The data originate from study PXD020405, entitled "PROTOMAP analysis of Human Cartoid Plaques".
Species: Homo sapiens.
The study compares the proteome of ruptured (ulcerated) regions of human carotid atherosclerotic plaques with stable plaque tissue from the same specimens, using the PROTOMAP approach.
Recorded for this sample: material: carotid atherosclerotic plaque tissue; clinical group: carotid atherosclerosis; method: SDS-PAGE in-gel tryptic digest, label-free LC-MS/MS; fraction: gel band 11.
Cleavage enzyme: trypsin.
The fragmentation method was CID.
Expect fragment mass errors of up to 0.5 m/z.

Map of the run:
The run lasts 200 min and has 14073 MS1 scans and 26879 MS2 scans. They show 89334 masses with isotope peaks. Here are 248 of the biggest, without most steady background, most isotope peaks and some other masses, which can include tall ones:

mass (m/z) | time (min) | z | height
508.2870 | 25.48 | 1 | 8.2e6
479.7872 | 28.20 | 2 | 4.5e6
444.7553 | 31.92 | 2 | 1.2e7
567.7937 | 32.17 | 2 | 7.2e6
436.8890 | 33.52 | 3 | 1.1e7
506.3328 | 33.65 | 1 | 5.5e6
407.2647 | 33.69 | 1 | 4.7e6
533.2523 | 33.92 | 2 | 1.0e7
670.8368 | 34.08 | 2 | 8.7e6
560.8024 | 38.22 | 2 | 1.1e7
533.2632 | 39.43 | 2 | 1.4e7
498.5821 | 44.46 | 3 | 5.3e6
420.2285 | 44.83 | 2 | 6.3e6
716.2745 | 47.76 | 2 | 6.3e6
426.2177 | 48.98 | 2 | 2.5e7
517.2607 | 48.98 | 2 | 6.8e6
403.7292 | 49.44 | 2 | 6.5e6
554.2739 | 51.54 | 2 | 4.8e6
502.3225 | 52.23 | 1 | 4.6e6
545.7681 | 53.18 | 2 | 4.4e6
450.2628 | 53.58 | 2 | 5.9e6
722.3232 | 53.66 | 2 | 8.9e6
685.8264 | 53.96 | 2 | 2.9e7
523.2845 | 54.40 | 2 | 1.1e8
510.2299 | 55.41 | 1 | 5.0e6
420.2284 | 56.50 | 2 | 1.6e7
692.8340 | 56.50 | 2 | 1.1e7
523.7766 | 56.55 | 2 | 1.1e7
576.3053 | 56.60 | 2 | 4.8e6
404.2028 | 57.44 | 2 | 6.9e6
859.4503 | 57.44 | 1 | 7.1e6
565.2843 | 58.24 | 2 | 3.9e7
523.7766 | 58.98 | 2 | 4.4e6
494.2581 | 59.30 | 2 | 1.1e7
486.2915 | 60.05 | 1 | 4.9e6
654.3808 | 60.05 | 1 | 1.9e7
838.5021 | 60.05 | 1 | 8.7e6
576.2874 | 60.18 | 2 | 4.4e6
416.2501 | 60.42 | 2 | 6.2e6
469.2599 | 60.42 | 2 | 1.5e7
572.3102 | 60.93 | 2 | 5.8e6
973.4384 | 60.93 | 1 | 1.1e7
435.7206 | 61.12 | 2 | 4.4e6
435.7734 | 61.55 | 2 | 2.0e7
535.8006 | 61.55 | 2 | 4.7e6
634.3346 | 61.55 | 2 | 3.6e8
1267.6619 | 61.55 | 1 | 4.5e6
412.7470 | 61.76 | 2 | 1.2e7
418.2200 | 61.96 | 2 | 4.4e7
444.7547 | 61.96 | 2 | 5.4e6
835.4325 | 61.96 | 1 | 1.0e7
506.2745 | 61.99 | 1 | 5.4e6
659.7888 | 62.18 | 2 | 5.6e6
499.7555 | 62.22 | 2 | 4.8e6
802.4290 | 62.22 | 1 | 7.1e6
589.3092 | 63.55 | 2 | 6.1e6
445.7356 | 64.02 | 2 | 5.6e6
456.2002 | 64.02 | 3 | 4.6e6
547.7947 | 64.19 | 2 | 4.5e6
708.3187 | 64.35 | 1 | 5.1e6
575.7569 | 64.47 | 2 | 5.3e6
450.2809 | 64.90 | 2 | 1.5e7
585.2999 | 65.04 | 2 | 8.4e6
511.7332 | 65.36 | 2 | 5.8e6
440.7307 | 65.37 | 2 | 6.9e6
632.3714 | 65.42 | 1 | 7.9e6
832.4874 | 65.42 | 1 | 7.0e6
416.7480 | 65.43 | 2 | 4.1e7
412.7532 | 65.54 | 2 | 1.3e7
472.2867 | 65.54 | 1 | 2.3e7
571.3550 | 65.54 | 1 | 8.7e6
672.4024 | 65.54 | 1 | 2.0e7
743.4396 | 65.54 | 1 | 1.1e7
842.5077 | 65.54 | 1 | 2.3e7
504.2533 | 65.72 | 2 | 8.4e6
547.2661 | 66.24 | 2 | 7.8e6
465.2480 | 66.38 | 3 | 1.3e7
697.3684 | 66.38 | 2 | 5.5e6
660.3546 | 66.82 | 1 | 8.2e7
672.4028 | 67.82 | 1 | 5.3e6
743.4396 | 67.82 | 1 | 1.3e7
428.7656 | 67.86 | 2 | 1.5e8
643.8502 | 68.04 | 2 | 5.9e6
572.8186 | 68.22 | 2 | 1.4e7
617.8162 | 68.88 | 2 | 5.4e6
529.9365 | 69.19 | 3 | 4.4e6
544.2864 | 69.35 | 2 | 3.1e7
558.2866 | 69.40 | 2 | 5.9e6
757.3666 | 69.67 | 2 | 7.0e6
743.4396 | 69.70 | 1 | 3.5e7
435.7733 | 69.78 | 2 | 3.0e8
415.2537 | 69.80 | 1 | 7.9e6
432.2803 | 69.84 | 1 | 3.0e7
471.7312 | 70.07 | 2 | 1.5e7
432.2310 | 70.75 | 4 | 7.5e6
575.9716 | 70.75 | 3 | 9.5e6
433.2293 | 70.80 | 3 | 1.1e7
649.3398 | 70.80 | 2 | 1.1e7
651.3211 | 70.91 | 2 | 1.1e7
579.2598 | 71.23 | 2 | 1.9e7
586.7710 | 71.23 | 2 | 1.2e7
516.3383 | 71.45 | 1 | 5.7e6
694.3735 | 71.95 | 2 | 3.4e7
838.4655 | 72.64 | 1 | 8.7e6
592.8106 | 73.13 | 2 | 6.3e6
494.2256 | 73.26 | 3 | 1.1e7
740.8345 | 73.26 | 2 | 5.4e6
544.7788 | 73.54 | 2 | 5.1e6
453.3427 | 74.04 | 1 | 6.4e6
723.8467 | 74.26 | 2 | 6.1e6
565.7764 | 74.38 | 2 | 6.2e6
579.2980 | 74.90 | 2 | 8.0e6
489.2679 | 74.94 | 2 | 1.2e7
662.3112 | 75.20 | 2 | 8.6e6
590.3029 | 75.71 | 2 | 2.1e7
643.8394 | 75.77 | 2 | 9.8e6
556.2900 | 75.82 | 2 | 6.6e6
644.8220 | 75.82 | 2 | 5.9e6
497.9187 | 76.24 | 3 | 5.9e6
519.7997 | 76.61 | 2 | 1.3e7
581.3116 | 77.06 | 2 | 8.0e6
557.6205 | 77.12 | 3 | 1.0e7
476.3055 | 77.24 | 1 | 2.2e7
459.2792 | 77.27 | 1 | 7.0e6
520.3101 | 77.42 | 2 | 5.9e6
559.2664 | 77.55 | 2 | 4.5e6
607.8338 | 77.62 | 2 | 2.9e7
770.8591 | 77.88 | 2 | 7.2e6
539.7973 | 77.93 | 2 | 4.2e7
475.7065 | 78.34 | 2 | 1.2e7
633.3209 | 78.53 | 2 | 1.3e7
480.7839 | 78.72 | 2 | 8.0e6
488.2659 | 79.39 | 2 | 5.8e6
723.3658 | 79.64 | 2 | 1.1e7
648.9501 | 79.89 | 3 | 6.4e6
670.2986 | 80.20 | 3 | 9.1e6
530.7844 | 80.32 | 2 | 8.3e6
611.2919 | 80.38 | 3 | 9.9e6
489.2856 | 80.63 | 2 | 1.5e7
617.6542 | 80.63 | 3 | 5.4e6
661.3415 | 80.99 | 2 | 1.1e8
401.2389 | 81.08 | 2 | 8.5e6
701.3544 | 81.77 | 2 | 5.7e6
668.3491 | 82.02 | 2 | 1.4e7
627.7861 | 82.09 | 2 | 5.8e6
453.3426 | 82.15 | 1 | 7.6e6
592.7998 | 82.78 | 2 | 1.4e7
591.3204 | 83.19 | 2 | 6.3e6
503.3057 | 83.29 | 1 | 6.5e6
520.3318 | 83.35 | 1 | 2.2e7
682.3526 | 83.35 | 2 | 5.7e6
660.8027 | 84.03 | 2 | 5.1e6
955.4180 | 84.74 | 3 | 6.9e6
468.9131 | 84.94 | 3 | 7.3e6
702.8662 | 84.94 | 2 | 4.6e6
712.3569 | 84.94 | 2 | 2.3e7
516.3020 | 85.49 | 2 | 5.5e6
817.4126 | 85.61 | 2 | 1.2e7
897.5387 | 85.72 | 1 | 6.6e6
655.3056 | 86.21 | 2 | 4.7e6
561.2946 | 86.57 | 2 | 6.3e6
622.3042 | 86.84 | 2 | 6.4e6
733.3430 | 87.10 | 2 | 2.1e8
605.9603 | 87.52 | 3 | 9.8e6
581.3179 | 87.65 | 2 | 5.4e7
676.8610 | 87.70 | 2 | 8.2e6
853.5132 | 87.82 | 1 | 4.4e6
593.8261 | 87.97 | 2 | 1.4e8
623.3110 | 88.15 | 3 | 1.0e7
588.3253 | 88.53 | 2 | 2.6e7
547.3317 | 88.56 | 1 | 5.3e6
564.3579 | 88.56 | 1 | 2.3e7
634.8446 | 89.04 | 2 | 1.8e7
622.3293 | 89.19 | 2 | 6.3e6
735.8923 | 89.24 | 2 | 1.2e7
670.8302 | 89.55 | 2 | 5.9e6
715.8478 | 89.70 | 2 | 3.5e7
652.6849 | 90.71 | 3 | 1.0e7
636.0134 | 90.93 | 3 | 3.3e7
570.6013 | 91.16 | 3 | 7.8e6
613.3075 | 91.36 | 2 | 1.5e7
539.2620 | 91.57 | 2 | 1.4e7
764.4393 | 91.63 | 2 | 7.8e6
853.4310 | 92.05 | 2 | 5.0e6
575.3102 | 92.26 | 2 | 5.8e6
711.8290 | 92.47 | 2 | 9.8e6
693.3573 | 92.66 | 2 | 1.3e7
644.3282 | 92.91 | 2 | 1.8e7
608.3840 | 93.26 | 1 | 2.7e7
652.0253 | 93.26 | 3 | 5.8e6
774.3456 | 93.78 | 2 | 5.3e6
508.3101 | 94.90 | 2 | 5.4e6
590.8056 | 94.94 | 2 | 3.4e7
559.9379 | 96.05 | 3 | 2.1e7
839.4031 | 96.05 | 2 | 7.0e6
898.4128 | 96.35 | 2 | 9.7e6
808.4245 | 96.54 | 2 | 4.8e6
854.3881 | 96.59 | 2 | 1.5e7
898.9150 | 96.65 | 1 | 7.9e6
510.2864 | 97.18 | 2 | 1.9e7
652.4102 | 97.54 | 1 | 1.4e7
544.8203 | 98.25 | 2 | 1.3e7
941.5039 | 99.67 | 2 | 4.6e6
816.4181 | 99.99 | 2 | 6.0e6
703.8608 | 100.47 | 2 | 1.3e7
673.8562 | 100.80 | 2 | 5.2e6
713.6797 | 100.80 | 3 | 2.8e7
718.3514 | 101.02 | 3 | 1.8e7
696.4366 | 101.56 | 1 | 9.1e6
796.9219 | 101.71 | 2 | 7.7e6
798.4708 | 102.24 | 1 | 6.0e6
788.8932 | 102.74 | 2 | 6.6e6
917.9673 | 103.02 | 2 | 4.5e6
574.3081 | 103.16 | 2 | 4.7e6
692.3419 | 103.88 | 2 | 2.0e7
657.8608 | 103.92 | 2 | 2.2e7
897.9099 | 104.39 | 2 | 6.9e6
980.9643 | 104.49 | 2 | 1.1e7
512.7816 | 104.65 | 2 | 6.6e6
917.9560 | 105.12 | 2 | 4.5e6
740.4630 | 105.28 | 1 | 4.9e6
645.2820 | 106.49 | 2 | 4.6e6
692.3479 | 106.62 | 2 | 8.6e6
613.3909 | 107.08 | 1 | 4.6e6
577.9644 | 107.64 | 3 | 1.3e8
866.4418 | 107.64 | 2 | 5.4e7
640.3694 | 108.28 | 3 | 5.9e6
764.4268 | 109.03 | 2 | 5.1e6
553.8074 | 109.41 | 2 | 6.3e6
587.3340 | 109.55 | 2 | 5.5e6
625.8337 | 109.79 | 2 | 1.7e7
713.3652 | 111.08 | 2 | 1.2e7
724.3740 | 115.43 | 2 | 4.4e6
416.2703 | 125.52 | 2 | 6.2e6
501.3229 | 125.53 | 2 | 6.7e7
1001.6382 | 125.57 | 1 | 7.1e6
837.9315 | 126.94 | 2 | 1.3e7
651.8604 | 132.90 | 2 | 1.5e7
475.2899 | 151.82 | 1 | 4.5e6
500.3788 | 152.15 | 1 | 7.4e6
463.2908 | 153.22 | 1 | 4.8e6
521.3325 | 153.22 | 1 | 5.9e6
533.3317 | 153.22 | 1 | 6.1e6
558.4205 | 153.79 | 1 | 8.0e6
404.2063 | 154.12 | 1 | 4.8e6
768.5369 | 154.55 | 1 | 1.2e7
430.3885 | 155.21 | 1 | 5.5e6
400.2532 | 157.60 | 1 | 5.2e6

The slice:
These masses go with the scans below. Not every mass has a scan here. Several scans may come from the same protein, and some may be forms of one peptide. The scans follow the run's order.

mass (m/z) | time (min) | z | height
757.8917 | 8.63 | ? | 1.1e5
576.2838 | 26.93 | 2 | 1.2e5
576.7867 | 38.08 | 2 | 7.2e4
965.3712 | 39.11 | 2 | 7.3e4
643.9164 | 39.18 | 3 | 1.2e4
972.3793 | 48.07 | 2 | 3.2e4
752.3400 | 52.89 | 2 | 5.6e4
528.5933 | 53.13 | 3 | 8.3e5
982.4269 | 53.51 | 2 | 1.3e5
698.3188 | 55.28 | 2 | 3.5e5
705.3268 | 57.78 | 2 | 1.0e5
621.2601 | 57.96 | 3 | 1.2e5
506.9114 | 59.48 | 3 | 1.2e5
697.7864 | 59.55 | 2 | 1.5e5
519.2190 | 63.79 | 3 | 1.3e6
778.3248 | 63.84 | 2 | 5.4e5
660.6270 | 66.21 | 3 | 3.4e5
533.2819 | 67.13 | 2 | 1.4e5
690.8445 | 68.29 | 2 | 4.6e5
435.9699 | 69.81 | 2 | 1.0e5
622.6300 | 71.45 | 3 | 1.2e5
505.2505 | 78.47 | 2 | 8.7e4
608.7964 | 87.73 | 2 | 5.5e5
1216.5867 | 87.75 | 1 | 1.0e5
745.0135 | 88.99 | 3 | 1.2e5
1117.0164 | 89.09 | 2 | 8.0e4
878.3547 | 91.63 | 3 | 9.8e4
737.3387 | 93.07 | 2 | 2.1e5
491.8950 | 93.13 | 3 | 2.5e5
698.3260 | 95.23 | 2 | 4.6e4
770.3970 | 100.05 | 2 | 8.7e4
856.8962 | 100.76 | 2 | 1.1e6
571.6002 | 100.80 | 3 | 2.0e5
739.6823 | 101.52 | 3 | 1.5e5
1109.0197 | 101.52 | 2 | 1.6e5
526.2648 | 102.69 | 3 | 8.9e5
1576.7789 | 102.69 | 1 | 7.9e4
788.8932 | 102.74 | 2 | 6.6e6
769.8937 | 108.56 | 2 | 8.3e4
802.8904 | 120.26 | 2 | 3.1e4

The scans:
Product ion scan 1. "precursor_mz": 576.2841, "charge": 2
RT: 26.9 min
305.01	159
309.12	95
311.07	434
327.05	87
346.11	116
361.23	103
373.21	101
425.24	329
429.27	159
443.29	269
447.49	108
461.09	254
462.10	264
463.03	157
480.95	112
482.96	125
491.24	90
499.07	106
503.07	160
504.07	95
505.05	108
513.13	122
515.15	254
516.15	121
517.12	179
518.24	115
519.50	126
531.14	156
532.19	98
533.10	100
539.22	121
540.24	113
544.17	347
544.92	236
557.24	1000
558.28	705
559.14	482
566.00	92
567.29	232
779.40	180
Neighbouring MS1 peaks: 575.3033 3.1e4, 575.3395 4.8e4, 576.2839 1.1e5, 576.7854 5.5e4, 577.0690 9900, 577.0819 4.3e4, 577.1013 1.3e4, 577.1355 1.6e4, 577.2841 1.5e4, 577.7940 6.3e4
Possible sequences:
#1 LGSN(deam)DKEIM(ox)K 0.80
#2 anything else 0.20
Protein: Tubulointerstitial nephritis antigen-like (TINAGL1, Q9GZM7), if the peptide is right
Ion assignments:
779.40,y6
491.24,y8++
373.21,b4
567.29,p-H2O++

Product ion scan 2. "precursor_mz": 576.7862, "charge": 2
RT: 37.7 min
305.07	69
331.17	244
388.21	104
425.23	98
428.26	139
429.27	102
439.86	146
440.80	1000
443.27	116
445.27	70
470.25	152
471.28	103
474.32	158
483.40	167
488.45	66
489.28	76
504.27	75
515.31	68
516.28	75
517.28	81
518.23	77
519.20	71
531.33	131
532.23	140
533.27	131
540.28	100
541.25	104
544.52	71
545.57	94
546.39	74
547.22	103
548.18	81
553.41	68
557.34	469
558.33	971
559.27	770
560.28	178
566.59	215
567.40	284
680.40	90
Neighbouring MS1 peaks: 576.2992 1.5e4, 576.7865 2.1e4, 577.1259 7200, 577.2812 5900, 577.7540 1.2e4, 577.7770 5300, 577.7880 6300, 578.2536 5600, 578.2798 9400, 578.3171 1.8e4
Possible sequences:
#1 DAGPEPDKAPR 0.98
Protein: Diacylglycerol kinase zeta (DGKZ, Q13574)
Ion assignments:
470.25,b5
567.40,b6

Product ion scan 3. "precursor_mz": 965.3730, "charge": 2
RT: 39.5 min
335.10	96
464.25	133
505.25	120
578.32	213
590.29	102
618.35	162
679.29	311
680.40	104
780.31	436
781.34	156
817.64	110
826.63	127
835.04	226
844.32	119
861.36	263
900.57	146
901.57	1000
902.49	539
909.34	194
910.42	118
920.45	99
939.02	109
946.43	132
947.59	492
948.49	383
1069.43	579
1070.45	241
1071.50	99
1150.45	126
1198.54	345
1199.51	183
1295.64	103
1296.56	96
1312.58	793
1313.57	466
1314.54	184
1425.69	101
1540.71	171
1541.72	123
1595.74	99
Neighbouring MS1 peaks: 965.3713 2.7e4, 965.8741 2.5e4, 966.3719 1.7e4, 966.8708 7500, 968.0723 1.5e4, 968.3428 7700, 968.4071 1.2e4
Possible sequences:
#1 TC(cam)QDINEC(cam)ETTNEC(cam)R 0.99
Protein: EGF-containing fibulin-like extracellular matrix protein 1 (EFEMP1, Q12805)
Ion assignments:
335.10,y2
464.25,y3
578.32,y4
679.29,y5
780.31,y6
909.34,y7
1069.43,y8
1198.54,y9
1312.58,y10
1425.69,y11
1540.71,y12
835.04,y13++
505.25,b4
618.35,b5
861.36,b7
1150.45,b9
1595.74,b13
844.32,b7-NH3
590.29,a5
680.40,y5 13C
781.34,y6 13C
910.42,y7 13C
1070.45,y8 13C
1199.51,y9 13C
1313.57,y10 13C
1541.72,y12 13C

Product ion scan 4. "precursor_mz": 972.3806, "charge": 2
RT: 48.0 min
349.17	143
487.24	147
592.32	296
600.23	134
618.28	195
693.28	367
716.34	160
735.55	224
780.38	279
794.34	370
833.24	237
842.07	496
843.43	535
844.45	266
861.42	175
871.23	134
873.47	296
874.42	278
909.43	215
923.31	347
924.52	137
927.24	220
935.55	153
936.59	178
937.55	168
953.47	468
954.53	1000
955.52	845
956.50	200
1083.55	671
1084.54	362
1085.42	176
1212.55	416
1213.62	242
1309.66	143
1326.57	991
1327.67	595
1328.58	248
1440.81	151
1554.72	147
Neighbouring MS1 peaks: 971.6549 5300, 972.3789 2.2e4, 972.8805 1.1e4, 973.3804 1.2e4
Against scan 3, the neutral mass is about 14.02 Da heavier. Recurring here: that scan's b5 and b7. Moved by the same mass: scan 3's y2 to 349.17, y4 to 592.32, y5 to 693.28, y6 to 794.34, y7 to 923.31.
Possible sequences:
#1 TC(cam)QDINEC(cam)ETTNEC(pam)R 0.70
#2 anything else 0.30
Protein: EGF-containing fibulin-like extracellular matrix protein 1 (EFEMP1, Q12805), if the peptide is right
Ion assignments:
349.17,y2
592.32,y4
693.28,y5
794.34,y6
923.31,y7
1083.55,y8
1212.55,y9
1326.57,y10
1554.72,y12
842.07,y13++
618.28,b5
861.42,b7
1309.66,y10-NH3
487.24,b4-H2O
600.23,b5-H2O
843.43,b7-H2O
1084.54,y8 13C
1213.62,y9 13C
1327.67,y10 13C

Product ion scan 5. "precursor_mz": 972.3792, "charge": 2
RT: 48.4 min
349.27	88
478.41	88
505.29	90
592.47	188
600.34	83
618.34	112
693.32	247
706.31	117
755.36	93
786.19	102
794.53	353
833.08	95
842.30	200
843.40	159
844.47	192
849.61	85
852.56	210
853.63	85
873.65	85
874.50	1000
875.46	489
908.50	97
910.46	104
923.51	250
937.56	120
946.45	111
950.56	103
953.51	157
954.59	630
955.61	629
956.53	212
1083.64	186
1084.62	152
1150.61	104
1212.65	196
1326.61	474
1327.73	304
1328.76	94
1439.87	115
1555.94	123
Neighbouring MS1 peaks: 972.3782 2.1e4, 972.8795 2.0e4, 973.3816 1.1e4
Against scan 3, the neutral mass is about 14.01 Da heavier. Recurring here: that scan's b4, b5 and b9. Moved by the same mass: scan 3's y2 to 349.27, y3 to 478.41, y4 to 592.47, y5 to 693.32, y6 to 794.53.
Possible sequences:
#1 TC(cam)QDINEC(cam)ETTNEC(pam)R 0.70
#2 anything else 0.30
Protein: EGF-containing fibulin-like extracellular matrix protein 1 (EFEMP1, Q12805), if the peptide is right
Ion assignments:
349.27,y2
478.41,y3
592.47,y4
693.32,y5
794.53,y6
923.51,y7
1083.64,y8
1212.65,y9
1326.61,y10
1439.87,y11
842.30,y13++
505.29,b4
618.34,b5
1150.61,b9
833.08,y13-H2O++
600.34,b5-H2O
844.47,b7-NH3
1084.62,y8 13C
1327.73,y10 13C

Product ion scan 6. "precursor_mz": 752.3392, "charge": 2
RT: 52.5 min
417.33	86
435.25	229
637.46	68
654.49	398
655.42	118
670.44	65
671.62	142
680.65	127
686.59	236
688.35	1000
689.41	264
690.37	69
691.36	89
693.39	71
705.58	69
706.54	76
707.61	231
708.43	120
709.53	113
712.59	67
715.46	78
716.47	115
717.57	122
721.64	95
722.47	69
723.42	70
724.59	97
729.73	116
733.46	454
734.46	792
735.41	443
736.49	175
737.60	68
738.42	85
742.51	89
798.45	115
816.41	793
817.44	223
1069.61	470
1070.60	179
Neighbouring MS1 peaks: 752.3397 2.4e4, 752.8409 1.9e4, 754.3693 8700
Possible sequences:
#1 QPMETTQPGVSQSN 0.60
#2 anything else 0.40
Protein: Testis-specific Y-encoded-like protein 5 (TSPYL5, Q86VY4), if the peptide is right
Ion assignments:
435.25,y4
816.41,y8
1069.61,b10
688.35,y7 or b6
798.45,y8-H2O or b7-H2O
817.44,y8 13C
1070.60,b10 13C

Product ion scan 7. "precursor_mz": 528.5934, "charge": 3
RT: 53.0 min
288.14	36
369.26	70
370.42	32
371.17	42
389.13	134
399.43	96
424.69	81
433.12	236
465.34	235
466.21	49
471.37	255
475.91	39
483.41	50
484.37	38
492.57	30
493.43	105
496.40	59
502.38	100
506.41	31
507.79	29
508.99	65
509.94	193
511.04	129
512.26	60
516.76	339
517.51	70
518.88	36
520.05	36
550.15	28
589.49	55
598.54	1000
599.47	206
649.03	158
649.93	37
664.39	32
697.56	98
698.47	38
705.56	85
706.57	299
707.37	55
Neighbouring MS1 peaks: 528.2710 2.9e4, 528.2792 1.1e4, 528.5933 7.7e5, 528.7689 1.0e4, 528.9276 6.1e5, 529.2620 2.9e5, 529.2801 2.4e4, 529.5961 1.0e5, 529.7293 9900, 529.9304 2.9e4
Possible sequences:
#1 GDDTPLHLAASHGHR 0.99
Protein: Scaffold protein ILK (ILK, Q13418)
Ion assignments:
369.26,y3
506.41,y4
664.39,y6
424.69,y8++
493.43,y9++
598.54,y11++
399.43,y11+++
649.03,y12++
433.12,y12+++
706.57,y13++
509.94,y14+++
288.14,b3
389.13,b4
496.40,b10++
705.56,b14++
697.56,y13-H2O++
371.17,b4-H2O

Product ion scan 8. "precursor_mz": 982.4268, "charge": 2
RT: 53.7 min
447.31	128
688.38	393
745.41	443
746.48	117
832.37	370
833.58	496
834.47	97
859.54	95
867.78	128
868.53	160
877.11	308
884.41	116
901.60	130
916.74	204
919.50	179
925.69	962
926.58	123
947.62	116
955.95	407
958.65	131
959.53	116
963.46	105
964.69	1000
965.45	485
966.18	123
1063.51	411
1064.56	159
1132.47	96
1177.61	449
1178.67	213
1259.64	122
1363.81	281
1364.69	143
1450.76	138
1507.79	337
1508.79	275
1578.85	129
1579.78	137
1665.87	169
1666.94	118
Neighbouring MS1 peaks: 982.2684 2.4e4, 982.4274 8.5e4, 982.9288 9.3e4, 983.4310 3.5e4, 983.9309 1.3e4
Possible sequences:
#1 NPSSAGSWNSGSSGPGSTGNR 0.99
Protein: Fibrinogen alpha chain (FGA, P02671)
Ion assignments:
447.31,y4
688.38,y7
745.41,y8
832.37,y9
919.50,y10
1063.51,y12
1177.61,y13
1363.81,y14
1450.76,y15
1507.79,y16
1578.85,y17
1665.87,y18
833.58,y18++
877.11,y19++
925.69,y20++
901.60,b9
1132.47,b12
958.65,y11-H2O
916.74,y20-H2O++
884.41,b9-NH3
1259.64,b14-NH3
746.48,y8 13C
1064.56,y12 13C
1178.67,y13 13C
1364.69,y14 13C
1508.79,y16 13C
1579.78,y17 13C
1666.94,y18 13C

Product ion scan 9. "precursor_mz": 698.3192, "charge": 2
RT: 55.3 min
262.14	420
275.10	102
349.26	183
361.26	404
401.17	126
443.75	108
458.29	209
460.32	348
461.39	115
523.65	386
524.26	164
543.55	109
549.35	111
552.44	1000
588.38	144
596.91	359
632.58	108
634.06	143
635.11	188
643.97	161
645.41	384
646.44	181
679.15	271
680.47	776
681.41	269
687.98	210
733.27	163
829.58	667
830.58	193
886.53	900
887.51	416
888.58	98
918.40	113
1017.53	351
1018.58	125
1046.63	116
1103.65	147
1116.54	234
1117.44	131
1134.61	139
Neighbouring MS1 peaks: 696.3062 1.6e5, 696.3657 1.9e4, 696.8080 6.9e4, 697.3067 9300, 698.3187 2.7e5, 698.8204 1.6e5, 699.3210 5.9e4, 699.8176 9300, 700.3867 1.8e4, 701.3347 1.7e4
Possible sequences:
#1 EYGC(cam)GPSGQVVSR 0.99
Protein: Testis-specific Y-encoded-like protein 5 (TSPYL5, Q86VY4)
Ion assignments:
262.14,y2
361.26,y3
460.32,y4
588.38,y5
645.41,y6
829.58,y8
886.53,y9
443.75,y9++
1046.63,y10
523.65,y10++
1103.65,y11
552.44,y11++
634.06,y12++
1134.61,b11
275.10,b2-H2O
549.35,b5-H2O
733.27,b7-H2O
918.40,b9-H2O
1017.53,b10-H2O
1116.54,b11-H2O
461.39,y4 13C
646.44,y6 13C
830.58,y8 13C
887.51,y9 13C
1018.58,b10-H2O 13C
1117.44,b11-H2O 13C

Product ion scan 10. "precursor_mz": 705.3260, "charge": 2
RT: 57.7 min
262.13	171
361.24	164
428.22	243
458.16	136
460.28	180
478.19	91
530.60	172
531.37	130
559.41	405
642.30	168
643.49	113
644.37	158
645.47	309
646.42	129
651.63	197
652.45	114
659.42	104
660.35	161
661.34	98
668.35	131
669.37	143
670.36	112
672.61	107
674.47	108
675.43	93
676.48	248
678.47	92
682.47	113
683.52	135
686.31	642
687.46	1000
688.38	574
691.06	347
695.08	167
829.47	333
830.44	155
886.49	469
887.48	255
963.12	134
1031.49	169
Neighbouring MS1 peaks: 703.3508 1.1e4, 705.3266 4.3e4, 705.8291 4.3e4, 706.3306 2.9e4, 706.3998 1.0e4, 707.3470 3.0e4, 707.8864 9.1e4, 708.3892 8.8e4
Against scan 9, the neutral mass is about 14.01 Da heavier. The peaks in common include that scan's y2, y3, y4, y6, y8 and y9. Shifted by that mass, divided by the ion's charge: scan 9's y11++ to 559.41.
Possible sequences:
#1 EYGC(pam)GPSGQVVSR 0.90
Protein: Testis-specific Y-encoded-like protein 5 (TSPYL5, Q86VY4)
Ion assignments:
262.13,y2
361.24,y3
460.28,y4
645.47,y6
829.47,y8
886.49,y9
559.41,y11++
660.35,b6-H2O
1031.49,b10-H2O
646.42,y6 13C
830.44,y8 13C
887.48,y9 13C

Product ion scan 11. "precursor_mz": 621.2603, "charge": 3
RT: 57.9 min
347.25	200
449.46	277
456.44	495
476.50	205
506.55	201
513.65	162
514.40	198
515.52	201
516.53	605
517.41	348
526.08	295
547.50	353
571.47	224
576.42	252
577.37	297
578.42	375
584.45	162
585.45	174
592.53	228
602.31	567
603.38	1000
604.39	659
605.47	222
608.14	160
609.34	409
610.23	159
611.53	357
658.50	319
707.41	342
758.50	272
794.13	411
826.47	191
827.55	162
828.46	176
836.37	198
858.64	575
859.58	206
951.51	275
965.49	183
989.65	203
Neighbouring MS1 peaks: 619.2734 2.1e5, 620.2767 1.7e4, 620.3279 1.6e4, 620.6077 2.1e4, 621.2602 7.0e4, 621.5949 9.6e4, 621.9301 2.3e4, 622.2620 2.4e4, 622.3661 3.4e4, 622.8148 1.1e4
Possible sequences:
#1 E(me)HGQC(cam)ADVDEC(cam)SLAEK 0.45
#2 EHGQC(cam)AD(me)VDEC(cam)SLAEK 0.25
#3 EHGQC(cam)ADVD(me)EC(cam)SLAEK 0.10
#4 anything else 0.20
Localization is not certain.
Protein: Protein disulfide isomerase CRELD2 (CRELD2, Q6UXH1)
Ion assignments (first sequence):
347.25,y3
547.50,y5
707.41,y6
836.37,y7
951.51,y8
476.50,y8++
526.08,y9++
456.44,b8++
513.65,b9++
578.42,b10++
658.50,b11++
758.50,b13++
794.13,b14++
858.64,b15++

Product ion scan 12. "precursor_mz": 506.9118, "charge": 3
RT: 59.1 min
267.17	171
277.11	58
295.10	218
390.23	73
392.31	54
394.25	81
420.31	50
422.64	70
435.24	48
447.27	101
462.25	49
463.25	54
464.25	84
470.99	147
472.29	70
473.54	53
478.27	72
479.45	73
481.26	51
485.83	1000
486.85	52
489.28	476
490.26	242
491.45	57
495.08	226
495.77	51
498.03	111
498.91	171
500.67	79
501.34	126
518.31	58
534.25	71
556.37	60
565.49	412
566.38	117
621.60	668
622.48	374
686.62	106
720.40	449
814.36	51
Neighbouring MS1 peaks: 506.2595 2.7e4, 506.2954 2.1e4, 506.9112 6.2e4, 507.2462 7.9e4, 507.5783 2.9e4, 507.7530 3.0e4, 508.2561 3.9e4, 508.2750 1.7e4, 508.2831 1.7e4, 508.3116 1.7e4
Possible sequences:
#1 M(ox)ELERPGGN(deam)EITR 0.90
Protein: Fibrinogen alpha chain (FGA, P02671)
Ion assignments:
518.31,y4
422.64,y8++
565.49,y10++
621.60,y11++
686.62,y12++
277.11,b2
390.23,b3

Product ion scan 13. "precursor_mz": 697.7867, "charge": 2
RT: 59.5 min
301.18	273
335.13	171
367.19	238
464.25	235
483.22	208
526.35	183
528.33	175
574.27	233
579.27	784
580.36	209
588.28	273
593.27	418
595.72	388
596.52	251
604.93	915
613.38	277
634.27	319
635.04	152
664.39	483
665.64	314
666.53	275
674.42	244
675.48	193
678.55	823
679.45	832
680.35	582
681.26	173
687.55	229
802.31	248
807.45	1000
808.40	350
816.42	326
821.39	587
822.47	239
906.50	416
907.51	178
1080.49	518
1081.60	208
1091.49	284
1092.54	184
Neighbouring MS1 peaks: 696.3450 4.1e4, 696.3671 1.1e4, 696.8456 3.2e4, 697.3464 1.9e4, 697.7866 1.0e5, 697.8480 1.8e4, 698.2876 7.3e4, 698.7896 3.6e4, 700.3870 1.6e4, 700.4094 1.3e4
Possible sequences: unassigned

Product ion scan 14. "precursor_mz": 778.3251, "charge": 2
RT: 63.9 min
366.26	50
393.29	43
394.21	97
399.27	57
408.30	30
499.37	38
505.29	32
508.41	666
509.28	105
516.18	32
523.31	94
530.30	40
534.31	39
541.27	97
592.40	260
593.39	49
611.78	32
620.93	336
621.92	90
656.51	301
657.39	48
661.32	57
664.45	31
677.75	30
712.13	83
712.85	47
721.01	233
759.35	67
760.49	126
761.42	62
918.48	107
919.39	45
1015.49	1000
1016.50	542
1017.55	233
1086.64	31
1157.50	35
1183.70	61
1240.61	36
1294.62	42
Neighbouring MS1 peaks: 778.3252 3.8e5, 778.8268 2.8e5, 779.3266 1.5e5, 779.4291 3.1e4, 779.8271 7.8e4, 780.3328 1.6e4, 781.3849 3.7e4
Possible sequences:
#1 DEAGPAPPC(cam)MMHSR 0.99
Protein: Tubulointerstitial nephritis antigen-like (TINAGL1, Q9GZM7)
Ion assignments:
399.27,y3
530.30,y4
661.32,y5
918.48,y7
1015.49,y8
508.41,y8++
1086.64,y9
1183.70,y10
592.40,y10++
1240.61,y11
620.93,y11++
656.51,y12++
721.01,y13++
541.27,b6
1157.50,b11
499.37,y8-H2O++
611.78,y11-H2O++
712.13,y13-H2O++
523.31,b6-H2O
919.39,y7 13C
1016.50,y8 13C

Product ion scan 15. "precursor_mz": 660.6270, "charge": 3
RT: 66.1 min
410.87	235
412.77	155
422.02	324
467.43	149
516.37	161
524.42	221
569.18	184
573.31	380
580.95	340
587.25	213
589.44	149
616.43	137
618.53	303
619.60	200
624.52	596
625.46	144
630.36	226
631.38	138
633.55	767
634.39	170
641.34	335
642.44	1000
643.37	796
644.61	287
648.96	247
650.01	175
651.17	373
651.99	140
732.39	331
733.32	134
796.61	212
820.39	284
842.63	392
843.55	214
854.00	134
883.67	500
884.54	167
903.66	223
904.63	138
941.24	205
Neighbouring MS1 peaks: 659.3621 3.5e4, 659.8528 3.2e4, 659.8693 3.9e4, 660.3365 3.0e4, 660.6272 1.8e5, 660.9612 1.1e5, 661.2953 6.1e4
Possible sequences:
#1 VDC(pam)TQHYELC(cam)SGNQVR 0.85
#2 anything else 0.15
Protein: Thioredoxin domain-containing protein 5 (TXNDC5, Q8NBS9)
Ion assignments:
516.37,y4
573.31,y5
820.39,y7
410.87,y7++
467.43,y8++
796.61,y13++
883.67,y14++
589.44,y14+++
941.24,y15++
524.42,b8++
580.95,b9++
854.00,b14++
903.66,b15++

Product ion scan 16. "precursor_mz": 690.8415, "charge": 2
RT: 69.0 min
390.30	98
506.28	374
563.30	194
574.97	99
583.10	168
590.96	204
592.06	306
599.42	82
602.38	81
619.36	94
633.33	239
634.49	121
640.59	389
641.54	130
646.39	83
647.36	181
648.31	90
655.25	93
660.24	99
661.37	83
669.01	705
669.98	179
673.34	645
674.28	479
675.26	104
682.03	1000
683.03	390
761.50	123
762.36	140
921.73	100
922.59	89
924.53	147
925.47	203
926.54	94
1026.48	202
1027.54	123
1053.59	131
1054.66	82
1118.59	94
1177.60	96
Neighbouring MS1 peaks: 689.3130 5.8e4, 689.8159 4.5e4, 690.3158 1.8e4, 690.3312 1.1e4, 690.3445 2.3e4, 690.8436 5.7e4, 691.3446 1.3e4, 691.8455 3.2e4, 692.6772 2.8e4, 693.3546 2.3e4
Possible sequences:
#1 TPEEYKGWSVGK 0.99
Protein: Leucine-rich repeat-containing protein 17 (LRRC17, Q8N6Y2)
Ion assignments:
390.30,y4
633.33,y6
761.50,y7
924.53,y8
1053.59,y9
592.06,y10++
640.59,y11++
1177.60,b10
602.38,b5-H2O
682.03,p-H2O++
634.49,y6 13C
1054.66,y9 13C

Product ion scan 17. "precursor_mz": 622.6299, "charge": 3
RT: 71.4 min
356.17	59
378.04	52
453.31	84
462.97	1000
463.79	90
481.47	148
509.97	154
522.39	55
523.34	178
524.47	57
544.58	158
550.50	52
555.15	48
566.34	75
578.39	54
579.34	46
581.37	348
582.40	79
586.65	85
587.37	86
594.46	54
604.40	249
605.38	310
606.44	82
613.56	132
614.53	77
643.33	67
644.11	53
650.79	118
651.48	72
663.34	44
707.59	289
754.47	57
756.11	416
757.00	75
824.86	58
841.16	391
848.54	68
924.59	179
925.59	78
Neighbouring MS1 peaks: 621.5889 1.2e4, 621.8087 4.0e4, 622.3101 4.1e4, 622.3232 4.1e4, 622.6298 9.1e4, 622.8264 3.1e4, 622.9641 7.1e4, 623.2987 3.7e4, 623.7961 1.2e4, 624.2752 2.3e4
Possible sequences:
#1 GQP(ox)GPP(ox)GPQGPP(ox)GIGYEGR 0.35
#2 anything else 0.65
Protein: Collagen alpha-1(XVIII) chain (COL18A1, P39060), if the peptide is right
Ion assignments:
581.37,y5
481.47,y9++
509.97,y10++
650.79,y13++
707.59,y14++
756.11,y15++
841.16,y17++
356.17,b4
566.34,b6
848.54,b9
613.56,y12-H2O++
605.38,b7-H2O
453.31,b5 or b10++
582.40,y5 13C
606.44,b7-H2O 13C

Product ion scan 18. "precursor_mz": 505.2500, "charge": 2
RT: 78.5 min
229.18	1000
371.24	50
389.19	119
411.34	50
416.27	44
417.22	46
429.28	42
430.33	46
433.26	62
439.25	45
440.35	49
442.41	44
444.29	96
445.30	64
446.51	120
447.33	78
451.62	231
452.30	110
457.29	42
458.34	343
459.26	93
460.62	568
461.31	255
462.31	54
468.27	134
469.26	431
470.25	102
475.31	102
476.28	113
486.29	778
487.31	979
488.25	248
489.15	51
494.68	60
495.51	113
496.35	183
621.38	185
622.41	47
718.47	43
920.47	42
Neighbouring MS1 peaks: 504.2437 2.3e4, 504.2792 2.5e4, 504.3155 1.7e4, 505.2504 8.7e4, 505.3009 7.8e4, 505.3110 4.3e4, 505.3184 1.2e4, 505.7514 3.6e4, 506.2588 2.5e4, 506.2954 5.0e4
Possible sequences:
#1 GDDTPLHLAA 0.98
Protein: Scaffold protein ILK (ILK, Q13418)
Ion assignments:
411.34,y4
621.38,y6
389.19,b4
486.29,b5
920.47,b9
460.62,b9++
371.24,b4-H2O
468.27,b5-H2O
718.47,b7-H2O
496.35,p-H2O++
622.41,y6 13C

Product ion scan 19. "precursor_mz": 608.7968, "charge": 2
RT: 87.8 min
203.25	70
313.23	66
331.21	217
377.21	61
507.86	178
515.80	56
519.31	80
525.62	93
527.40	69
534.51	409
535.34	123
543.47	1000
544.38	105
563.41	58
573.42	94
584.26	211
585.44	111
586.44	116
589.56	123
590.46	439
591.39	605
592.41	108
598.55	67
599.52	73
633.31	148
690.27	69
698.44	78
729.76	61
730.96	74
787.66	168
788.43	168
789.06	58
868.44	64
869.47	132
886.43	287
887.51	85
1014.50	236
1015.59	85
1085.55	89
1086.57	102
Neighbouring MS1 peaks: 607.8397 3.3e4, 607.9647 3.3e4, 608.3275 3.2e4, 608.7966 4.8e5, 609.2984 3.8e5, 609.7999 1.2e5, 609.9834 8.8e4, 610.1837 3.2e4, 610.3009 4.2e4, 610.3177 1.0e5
Possible sequences:
#1 ELM(ox)ENGPVQAL 0.99
Protein: Tubulointerstitial nephritis antigen-like (TINAGL1, Q9GZM7)
Ion assignments:
203.25,y2
331.21,y3
527.40,y5
584.26,y6
698.44,y7
519.31,b4
633.31,b5
690.27,b6
886.43,b8
1014.50,b9
1085.55,b10
313.23,y3-H2O
868.44,b8-H2O
869.47,b8-NH3
887.51,b8 13C
1015.59,b9 13C

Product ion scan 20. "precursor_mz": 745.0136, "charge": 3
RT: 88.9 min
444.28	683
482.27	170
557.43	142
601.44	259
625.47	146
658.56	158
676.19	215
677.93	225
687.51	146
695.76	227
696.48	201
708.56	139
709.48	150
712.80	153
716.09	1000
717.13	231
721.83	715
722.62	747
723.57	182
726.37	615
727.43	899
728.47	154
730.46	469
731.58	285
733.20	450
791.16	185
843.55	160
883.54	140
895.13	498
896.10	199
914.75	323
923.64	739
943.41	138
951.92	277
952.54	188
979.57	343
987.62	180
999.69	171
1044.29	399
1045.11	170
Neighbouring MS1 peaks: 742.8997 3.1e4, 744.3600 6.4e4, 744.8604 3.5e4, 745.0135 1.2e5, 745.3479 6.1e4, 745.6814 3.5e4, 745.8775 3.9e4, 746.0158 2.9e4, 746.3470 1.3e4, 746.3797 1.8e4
Possible sequences:
#1 DAGSGPPATEGSM(ox)DTLENVQLK 0.90
Protein: Testis-specific Y-encoded-like protein 5 (TSPYL5, Q86VY4)
Ion assignments:
601.44,y5
730.46,y6
843.55,y7
676.19,y12++
791.16,y14++
951.92,y18++
883.54,b10
695.76,b15++
987.62,b20++
1044.29,b21++
923.64,y17++ or b19++
731.58,y6 13C

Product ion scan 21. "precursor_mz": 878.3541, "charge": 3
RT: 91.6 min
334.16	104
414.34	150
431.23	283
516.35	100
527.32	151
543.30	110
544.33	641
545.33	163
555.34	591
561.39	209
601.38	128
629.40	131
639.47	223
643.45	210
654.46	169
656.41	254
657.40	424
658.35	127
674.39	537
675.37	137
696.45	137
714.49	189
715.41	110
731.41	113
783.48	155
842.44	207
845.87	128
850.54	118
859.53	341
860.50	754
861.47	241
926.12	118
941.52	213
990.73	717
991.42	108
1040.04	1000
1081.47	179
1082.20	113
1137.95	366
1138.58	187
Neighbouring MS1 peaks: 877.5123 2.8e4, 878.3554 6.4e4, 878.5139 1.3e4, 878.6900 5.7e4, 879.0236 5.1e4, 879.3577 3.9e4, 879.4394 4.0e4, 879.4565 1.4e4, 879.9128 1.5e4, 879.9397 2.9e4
Possible sequences: unidentified

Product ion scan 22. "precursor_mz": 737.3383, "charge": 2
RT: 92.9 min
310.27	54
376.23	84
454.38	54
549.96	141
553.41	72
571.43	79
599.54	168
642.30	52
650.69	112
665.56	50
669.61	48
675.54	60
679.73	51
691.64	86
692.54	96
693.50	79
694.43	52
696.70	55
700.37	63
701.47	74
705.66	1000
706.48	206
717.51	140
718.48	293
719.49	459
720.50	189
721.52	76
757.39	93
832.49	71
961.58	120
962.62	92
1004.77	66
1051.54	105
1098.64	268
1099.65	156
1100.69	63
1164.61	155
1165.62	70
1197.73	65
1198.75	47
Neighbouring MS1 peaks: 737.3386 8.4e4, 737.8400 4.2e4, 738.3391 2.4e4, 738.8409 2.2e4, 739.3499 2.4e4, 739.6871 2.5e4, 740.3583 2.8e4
Possible sequences:
#1 M(ox)EVHEDFFLYK 0.99
Protein: Tubulointerstitial nephritis antigen-like (TINAGL1, Q9GZM7)
Ion assignments:
310.27,y2
717.51,y5
832.49,y6
961.58,y7
1098.64,y8
549.96,y8++
1197.73,y9
599.54,y9++
376.23,b3
642.30,b5
757.39,b6
1051.54,b8
1164.61,b9
553.41,y4-NH3
700.37,y5-NH3
962.62,y7 13C
1099.65,y8 13C
1165.62,b9 13C
1198.75,y9 13C

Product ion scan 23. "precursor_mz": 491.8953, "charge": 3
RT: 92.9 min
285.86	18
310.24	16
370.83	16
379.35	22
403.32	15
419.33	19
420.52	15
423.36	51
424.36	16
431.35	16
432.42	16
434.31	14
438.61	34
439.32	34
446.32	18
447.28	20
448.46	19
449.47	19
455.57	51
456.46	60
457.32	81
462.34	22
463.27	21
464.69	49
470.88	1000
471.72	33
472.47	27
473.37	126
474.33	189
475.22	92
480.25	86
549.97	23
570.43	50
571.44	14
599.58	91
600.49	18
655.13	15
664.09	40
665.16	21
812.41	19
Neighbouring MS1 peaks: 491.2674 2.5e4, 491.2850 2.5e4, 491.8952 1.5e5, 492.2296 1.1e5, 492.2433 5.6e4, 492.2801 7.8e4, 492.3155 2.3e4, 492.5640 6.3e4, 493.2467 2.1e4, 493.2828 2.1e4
Possible sequences:
#1 M(ox)EVHEDFFLYK 0.80
#2 anything else 0.20
Protein: Tubulointerstitial nephritis antigen-like (TINAGL1, Q9GZM7), if the peptide is right
Ion assignments:
423.36,y3
570.43,y4
549.97,y8++
599.58,y9++
379.35,b6++
424.36,y3 13C
571.44,y4 13C

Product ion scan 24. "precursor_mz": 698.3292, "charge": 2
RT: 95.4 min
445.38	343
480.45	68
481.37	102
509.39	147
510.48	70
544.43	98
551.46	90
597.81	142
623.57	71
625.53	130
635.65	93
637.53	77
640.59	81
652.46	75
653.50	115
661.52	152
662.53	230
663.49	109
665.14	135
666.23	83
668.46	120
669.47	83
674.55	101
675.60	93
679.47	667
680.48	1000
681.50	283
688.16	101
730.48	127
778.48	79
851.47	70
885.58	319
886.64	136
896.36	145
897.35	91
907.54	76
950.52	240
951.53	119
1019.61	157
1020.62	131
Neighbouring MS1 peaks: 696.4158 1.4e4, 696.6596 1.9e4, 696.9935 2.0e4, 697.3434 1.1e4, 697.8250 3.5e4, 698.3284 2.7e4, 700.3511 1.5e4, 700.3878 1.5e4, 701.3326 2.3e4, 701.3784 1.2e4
Possible sequences:
#1 FIDLESDNLC(pam)R 0.30
#2 anything else 0.70
Protein: Procollagen C-endopeptidase enhancer 2 (PCOLCE2, Q9UKZ9), if the peptide is right
Ion assignments:
778.48,y6
907.54,y7

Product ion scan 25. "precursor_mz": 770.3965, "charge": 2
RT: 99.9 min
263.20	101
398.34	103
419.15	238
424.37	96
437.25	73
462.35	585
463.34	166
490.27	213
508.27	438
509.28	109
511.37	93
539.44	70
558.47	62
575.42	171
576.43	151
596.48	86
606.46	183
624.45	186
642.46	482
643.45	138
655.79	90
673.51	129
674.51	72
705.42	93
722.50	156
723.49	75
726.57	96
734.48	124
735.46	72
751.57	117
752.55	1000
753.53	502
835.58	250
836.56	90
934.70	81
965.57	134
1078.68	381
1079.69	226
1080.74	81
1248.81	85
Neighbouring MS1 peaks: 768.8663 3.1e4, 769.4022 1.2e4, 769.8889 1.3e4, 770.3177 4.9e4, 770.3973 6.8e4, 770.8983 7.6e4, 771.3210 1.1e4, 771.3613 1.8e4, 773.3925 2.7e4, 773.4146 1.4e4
Possible sequences:
#1 YQDQAVLFIPAM(ox)K 0.99
Protein: Platelet glycoprotein VI (GP6, Q9HCN6)
Ion assignments:
462.35,y4
575.42,y5
722.50,y6
835.58,y7
934.70,y8
1248.81,y11
606.46,b5
705.42,b6
965.57,b8
1078.68,b9
558.47,y5-NH3
463.34,y4 13C
723.49,y6 13C
836.56,y7 13C
1079.69,b9 13C

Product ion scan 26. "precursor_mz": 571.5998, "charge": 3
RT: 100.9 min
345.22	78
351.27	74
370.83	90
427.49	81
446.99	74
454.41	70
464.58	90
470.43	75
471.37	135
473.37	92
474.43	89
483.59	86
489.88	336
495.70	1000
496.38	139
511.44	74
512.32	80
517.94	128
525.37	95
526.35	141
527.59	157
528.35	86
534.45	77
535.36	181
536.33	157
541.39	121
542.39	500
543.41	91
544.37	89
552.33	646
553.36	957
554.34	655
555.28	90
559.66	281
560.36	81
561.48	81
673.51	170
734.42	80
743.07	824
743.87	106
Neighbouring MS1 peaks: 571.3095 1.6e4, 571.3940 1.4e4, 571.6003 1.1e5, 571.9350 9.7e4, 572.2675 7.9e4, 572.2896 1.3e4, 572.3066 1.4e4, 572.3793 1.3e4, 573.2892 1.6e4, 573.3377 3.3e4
Possible sequences:
#1 EVPFADLSNM(ox)EIGM(ox)K 0.99
Protein: Scaffold protein ILK (ILK, Q13418)
Ion assignments:
351.27,y3
370.83,y6++
471.37,y8++
743.07,y13++
473.37,b4
526.35,b5-H2O

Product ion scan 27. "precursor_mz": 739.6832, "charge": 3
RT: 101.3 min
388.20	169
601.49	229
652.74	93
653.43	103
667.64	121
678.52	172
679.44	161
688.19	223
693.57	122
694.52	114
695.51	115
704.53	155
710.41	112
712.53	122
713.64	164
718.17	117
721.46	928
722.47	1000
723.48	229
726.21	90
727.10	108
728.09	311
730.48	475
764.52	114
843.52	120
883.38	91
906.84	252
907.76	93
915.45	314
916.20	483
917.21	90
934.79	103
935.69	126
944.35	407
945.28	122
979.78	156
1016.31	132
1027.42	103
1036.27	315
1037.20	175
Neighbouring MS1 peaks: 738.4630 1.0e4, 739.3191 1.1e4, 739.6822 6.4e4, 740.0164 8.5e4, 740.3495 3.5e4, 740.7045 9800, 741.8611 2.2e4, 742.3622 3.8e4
Compared with scan 20, this peptide measures about 15.99 Da lighter. Recurring here: that scan's b10, y5, y6 and y7. Moved by the same mass, divided by the ion's charge: scan 20's b15++ to 688.19, b20++ to 979.78, b21++ to 1036.27.
Possible sequences:
#1 DAGSGPPATEGSMDTLENVQLK 0.90
Protein: Testis-specific Y-encoded-like protein 5 (TSPYL5, Q86VY4)
Ion assignments:
601.49,y5
730.48,y6
843.52,y7
1016.31,y20++
653.43,b8
883.38,b10
1027.42,b12
688.19,b15++
979.78,b20++
1036.27,b21++
712.53,y6-H2O
388.20,b5 or y3
915.45,y17++ or b19++
944.35,y18++ or y8

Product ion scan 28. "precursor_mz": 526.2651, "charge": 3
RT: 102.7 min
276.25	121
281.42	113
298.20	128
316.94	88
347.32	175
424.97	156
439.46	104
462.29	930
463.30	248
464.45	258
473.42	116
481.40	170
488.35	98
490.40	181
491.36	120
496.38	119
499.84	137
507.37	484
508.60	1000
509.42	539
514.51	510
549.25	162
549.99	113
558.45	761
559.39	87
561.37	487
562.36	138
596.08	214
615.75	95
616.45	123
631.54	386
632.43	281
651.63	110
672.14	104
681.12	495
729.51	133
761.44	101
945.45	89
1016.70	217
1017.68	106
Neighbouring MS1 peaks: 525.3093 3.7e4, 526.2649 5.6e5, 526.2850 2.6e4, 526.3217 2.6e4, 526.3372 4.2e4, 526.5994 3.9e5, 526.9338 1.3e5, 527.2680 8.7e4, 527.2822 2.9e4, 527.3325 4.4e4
Possible sequences:
#1 DTVATQLSEAVDATR 0.99
Protein: Perilipin-3 (PLIN3, O60664)
Ion assignments:
276.25,y2
347.32,y3
462.29,y4
561.37,y5
281.42,y5++
632.43,y6
316.94,y6++
761.44,y7
424.97,y8++
481.40,y9++
596.08,y11++
631.54,y12++
681.12,y13++
488.35,b5
616.45,b6
729.51,b7
945.45,b9
473.42,b9++
1016.70,b10
508.60,b10++
558.45,b11++
615.75,b12++
651.63,b13++
672.14,y13-H2O++
298.20,b3-H2O
464.45,b9-H2O++
499.84,b10-H2O++
463.30,y4 13C
562.36,y5 13C
1017.68,b10 13C

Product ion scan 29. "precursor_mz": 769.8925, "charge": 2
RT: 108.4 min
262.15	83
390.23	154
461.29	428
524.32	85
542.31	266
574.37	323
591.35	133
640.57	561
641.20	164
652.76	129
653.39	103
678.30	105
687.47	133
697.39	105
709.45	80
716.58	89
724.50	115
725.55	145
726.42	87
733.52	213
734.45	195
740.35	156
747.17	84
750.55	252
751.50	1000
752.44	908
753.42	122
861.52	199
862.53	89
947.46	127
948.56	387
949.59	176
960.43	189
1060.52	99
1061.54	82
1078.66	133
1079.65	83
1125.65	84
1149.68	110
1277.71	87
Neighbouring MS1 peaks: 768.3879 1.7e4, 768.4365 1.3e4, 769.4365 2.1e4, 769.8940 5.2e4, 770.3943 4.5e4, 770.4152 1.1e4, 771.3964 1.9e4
Possible sequences:
#1 SFQDLSSSILAQSR 0.99
Protein: Perilipin-3 (PLIN3, O60664)
Ion assignments:
262.15,y2
390.23,y3
461.29,y4
574.37,y5
687.47,y6
861.52,y8
948.56,y9
591.35,b5
678.30,b6
1078.66,b10
1149.68,b11
1277.71,b12
947.46,b9-H2O
1060.52,b10-H2O
862.53,y8 13C
949.59,y9 13C
1079.65,b10 13C

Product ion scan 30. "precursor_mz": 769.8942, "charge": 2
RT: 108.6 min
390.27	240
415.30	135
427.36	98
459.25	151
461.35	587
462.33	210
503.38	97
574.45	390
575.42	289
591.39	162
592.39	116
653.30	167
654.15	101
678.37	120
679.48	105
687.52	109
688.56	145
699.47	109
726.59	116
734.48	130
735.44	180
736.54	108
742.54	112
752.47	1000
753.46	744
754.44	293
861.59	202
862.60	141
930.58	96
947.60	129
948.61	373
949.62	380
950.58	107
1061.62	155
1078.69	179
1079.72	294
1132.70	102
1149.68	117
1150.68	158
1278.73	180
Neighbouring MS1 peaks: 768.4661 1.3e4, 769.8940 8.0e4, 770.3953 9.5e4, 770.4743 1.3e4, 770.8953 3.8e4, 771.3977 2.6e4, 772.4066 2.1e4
The same precursor as scan 29 and at about the same time. Shared peaks include that scan's b10, b11, y3, y4, y5, y6, y8 and y9.
Possible sequences:
#1 SFQDLSSSILAQSR 0.99
Protein: Perilipin-3 (PLIN3, O60664)
Ion assignments:
390.27,y3
461.35,y4
574.45,y5
687.52,y6
861.59,y8
948.61,y9
726.59,y13++
591.39,b5
678.37,b6
1078.69,b10
1149.68,b11
930.58,y9-H2O
947.60,b9-H2O
1132.70,b11-NH3
1061.62,y10 or b10-NH3
462.33,y4 13C
862.60,y8 13C

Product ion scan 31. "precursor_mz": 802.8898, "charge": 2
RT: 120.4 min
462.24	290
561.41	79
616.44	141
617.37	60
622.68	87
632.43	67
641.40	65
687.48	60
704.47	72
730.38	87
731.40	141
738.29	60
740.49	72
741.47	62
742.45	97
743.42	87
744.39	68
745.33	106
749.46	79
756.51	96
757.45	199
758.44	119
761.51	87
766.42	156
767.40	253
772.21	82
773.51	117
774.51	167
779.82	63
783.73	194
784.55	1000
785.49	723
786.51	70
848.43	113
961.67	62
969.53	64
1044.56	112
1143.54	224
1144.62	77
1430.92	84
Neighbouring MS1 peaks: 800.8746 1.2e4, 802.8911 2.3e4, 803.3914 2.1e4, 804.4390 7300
Compared with scan 28, the neutral mass is about 27.99 Da heavier. Shared peaks include that scan's y4, y5, y6 and y7. Moved by the same mass: scan 28's b7 to 757.45, b10 to 1044.56.
Possible sequences:
#1 (fo)-DTVATQLSEAVDATR 0.85
#2 anything else 0.15
Protein: Perilipin-3 (PLIN3, O60664)
Ion assignments:
462.24,y4
561.41,y5
632.43,y6
761.51,y7
848.43,y8
961.67,y9
731.40,y14++
757.45,b7
1044.56,b10
1143.54,b11
1430.92,b14
740.49,b7-NH3
616.44,a6
758.44,b7 13C
1144.62,b11 13C

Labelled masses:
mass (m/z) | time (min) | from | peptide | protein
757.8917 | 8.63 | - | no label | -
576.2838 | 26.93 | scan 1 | LGSN(deam)DKEIM(ox)K (uncertain) | TINAGL1, if the peptide is right
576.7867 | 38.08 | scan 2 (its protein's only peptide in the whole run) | DAGPEPDKAPR | DGKZ (rests on one peptide)
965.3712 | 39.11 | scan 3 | TC(cam)QDINEC(cam)ETTNEC(cam)R | EFEMP1
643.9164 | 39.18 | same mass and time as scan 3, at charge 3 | TC(cam)QDINEC(cam)ETTNEC(cam)R | EFEMP1
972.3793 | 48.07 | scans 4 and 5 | TC(cam)QDINEC(cam)ETTNEC(pam)R (uncertain) | EFEMP1, if the peptide is right
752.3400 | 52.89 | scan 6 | QPMETTQPGVSQSN (uncertain) | TSPYL5, if the peptide is right
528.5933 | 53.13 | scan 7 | GDDTPLHLAASHGHR | ILK
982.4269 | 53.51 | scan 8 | NPSSAGSWNSGSSGPGSTGNR | FGA
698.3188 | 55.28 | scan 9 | EYGC(cam)GPSGQVVSR | TSPYL5
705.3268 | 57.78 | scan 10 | EYGC(pam)GPSGQVVSR | TSPYL5
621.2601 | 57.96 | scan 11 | E(me)HGQC(cam)ADVDEC(cam)SLAEK (site uncertain) | CRELD2
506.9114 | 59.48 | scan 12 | M(ox)ELERPGGN(deam)EITR | FGA
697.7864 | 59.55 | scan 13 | no label | -
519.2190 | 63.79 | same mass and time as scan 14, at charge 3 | DEAGPAPPC(cam)MMHSR | TINAGL1
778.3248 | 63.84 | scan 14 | DEAGPAPPC(cam)MMHSR | TINAGL1
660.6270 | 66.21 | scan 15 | VDC(pam)TQHYELC(cam)SGNQVR | TXNDC5
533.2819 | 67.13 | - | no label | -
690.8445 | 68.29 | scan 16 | TPEEYKGWSVGK | LRRC17
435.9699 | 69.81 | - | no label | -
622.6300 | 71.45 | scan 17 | GQP(ox)GPP(ox)GPQGPP(ox)GIGYEGR (only a guess) | COL18A1, if the peptide is right
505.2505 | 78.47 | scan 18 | GDDTPLHLAA | ILK
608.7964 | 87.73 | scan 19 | ELM(ox)ENGPVQAL | TINAGL1
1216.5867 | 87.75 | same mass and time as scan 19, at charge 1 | ELM(ox)ENGPVQAL | TINAGL1
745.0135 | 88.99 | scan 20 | DAGSGPPATEGSM(ox)DTLENVQLK | TSPYL5
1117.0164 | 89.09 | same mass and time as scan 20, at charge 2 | DAGSGPPATEGSM(ox)DTLENVQLK | TSPYL5
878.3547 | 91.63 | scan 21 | no label | -
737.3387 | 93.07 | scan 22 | M(ox)EVHEDFFLYK | TINAGL1
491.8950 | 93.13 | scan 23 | M(ox)EVHEDFFLYK (uncertain) | TINAGL1, if the peptide is right
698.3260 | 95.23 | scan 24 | FIDLESDNLC(pam)R (only a guess) | PCOLCE2, if the peptide is right
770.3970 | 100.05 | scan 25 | YQDQAVLFIPAM(ox)K | GP6
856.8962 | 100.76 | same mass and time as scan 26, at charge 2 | EVPFADLSNM(ox)EIGM(ox)K | ILK
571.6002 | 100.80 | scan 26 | EVPFADLSNM(ox)EIGM(ox)K | ILK
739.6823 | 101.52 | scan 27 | DAGSGPPATEGSMDTLENVQLK | TSPYL5
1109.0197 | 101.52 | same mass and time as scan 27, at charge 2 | DAGSGPPATEGSMDTLENVQLK | TSPYL5
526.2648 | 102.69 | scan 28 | DTVATQLSEAVDATR | PLIN3
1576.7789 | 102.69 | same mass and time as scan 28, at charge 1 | DTVATQLSEAVDATR | PLIN3
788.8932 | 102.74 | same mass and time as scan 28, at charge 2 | DTVATQLSEAVDATR | PLIN3
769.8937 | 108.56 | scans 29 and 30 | SFQDLSSSILAQSR | PLIN3
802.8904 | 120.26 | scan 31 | (fo)-DTVATQLSEAVDATR | PLIN3

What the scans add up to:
- Scans 7, 18 and 26: 3 peptides of Scaffold protein ILK (ILK, Q13418). These scans cover residues 66-80 and 389-403 of its 452 residues.
- Scans 8 and 12: 2 peptides of Fibrinogen alpha chain (FGA, P02671). These scans cover residues 259-271 and 288-308 of its 866 residues.
- Scans 9, 10, 20 and 27: 2 peptides of Testis-specific Y-encoded-like protein 5 (TSPYL5, Q86VY4). These scans cover residues 190-211 and 312-324 of its 417 residues. Scan 6 may belong here too.
- Scans 14, 19 and 22: 3 peptides of Tubulointerstitial nephritis antigen-like (TINAGL1, Q9GZM7). These scans cover residues 301-314 and 356-377 of its 467 residues. Scans 1 and 23 may belong here too.
- Scans 28, 29, 30 and 31: 2 peptides of Perilipin-3 (PLIN3, O60664). These scans cover residues 141-155 and 378-391 of its 434 residues.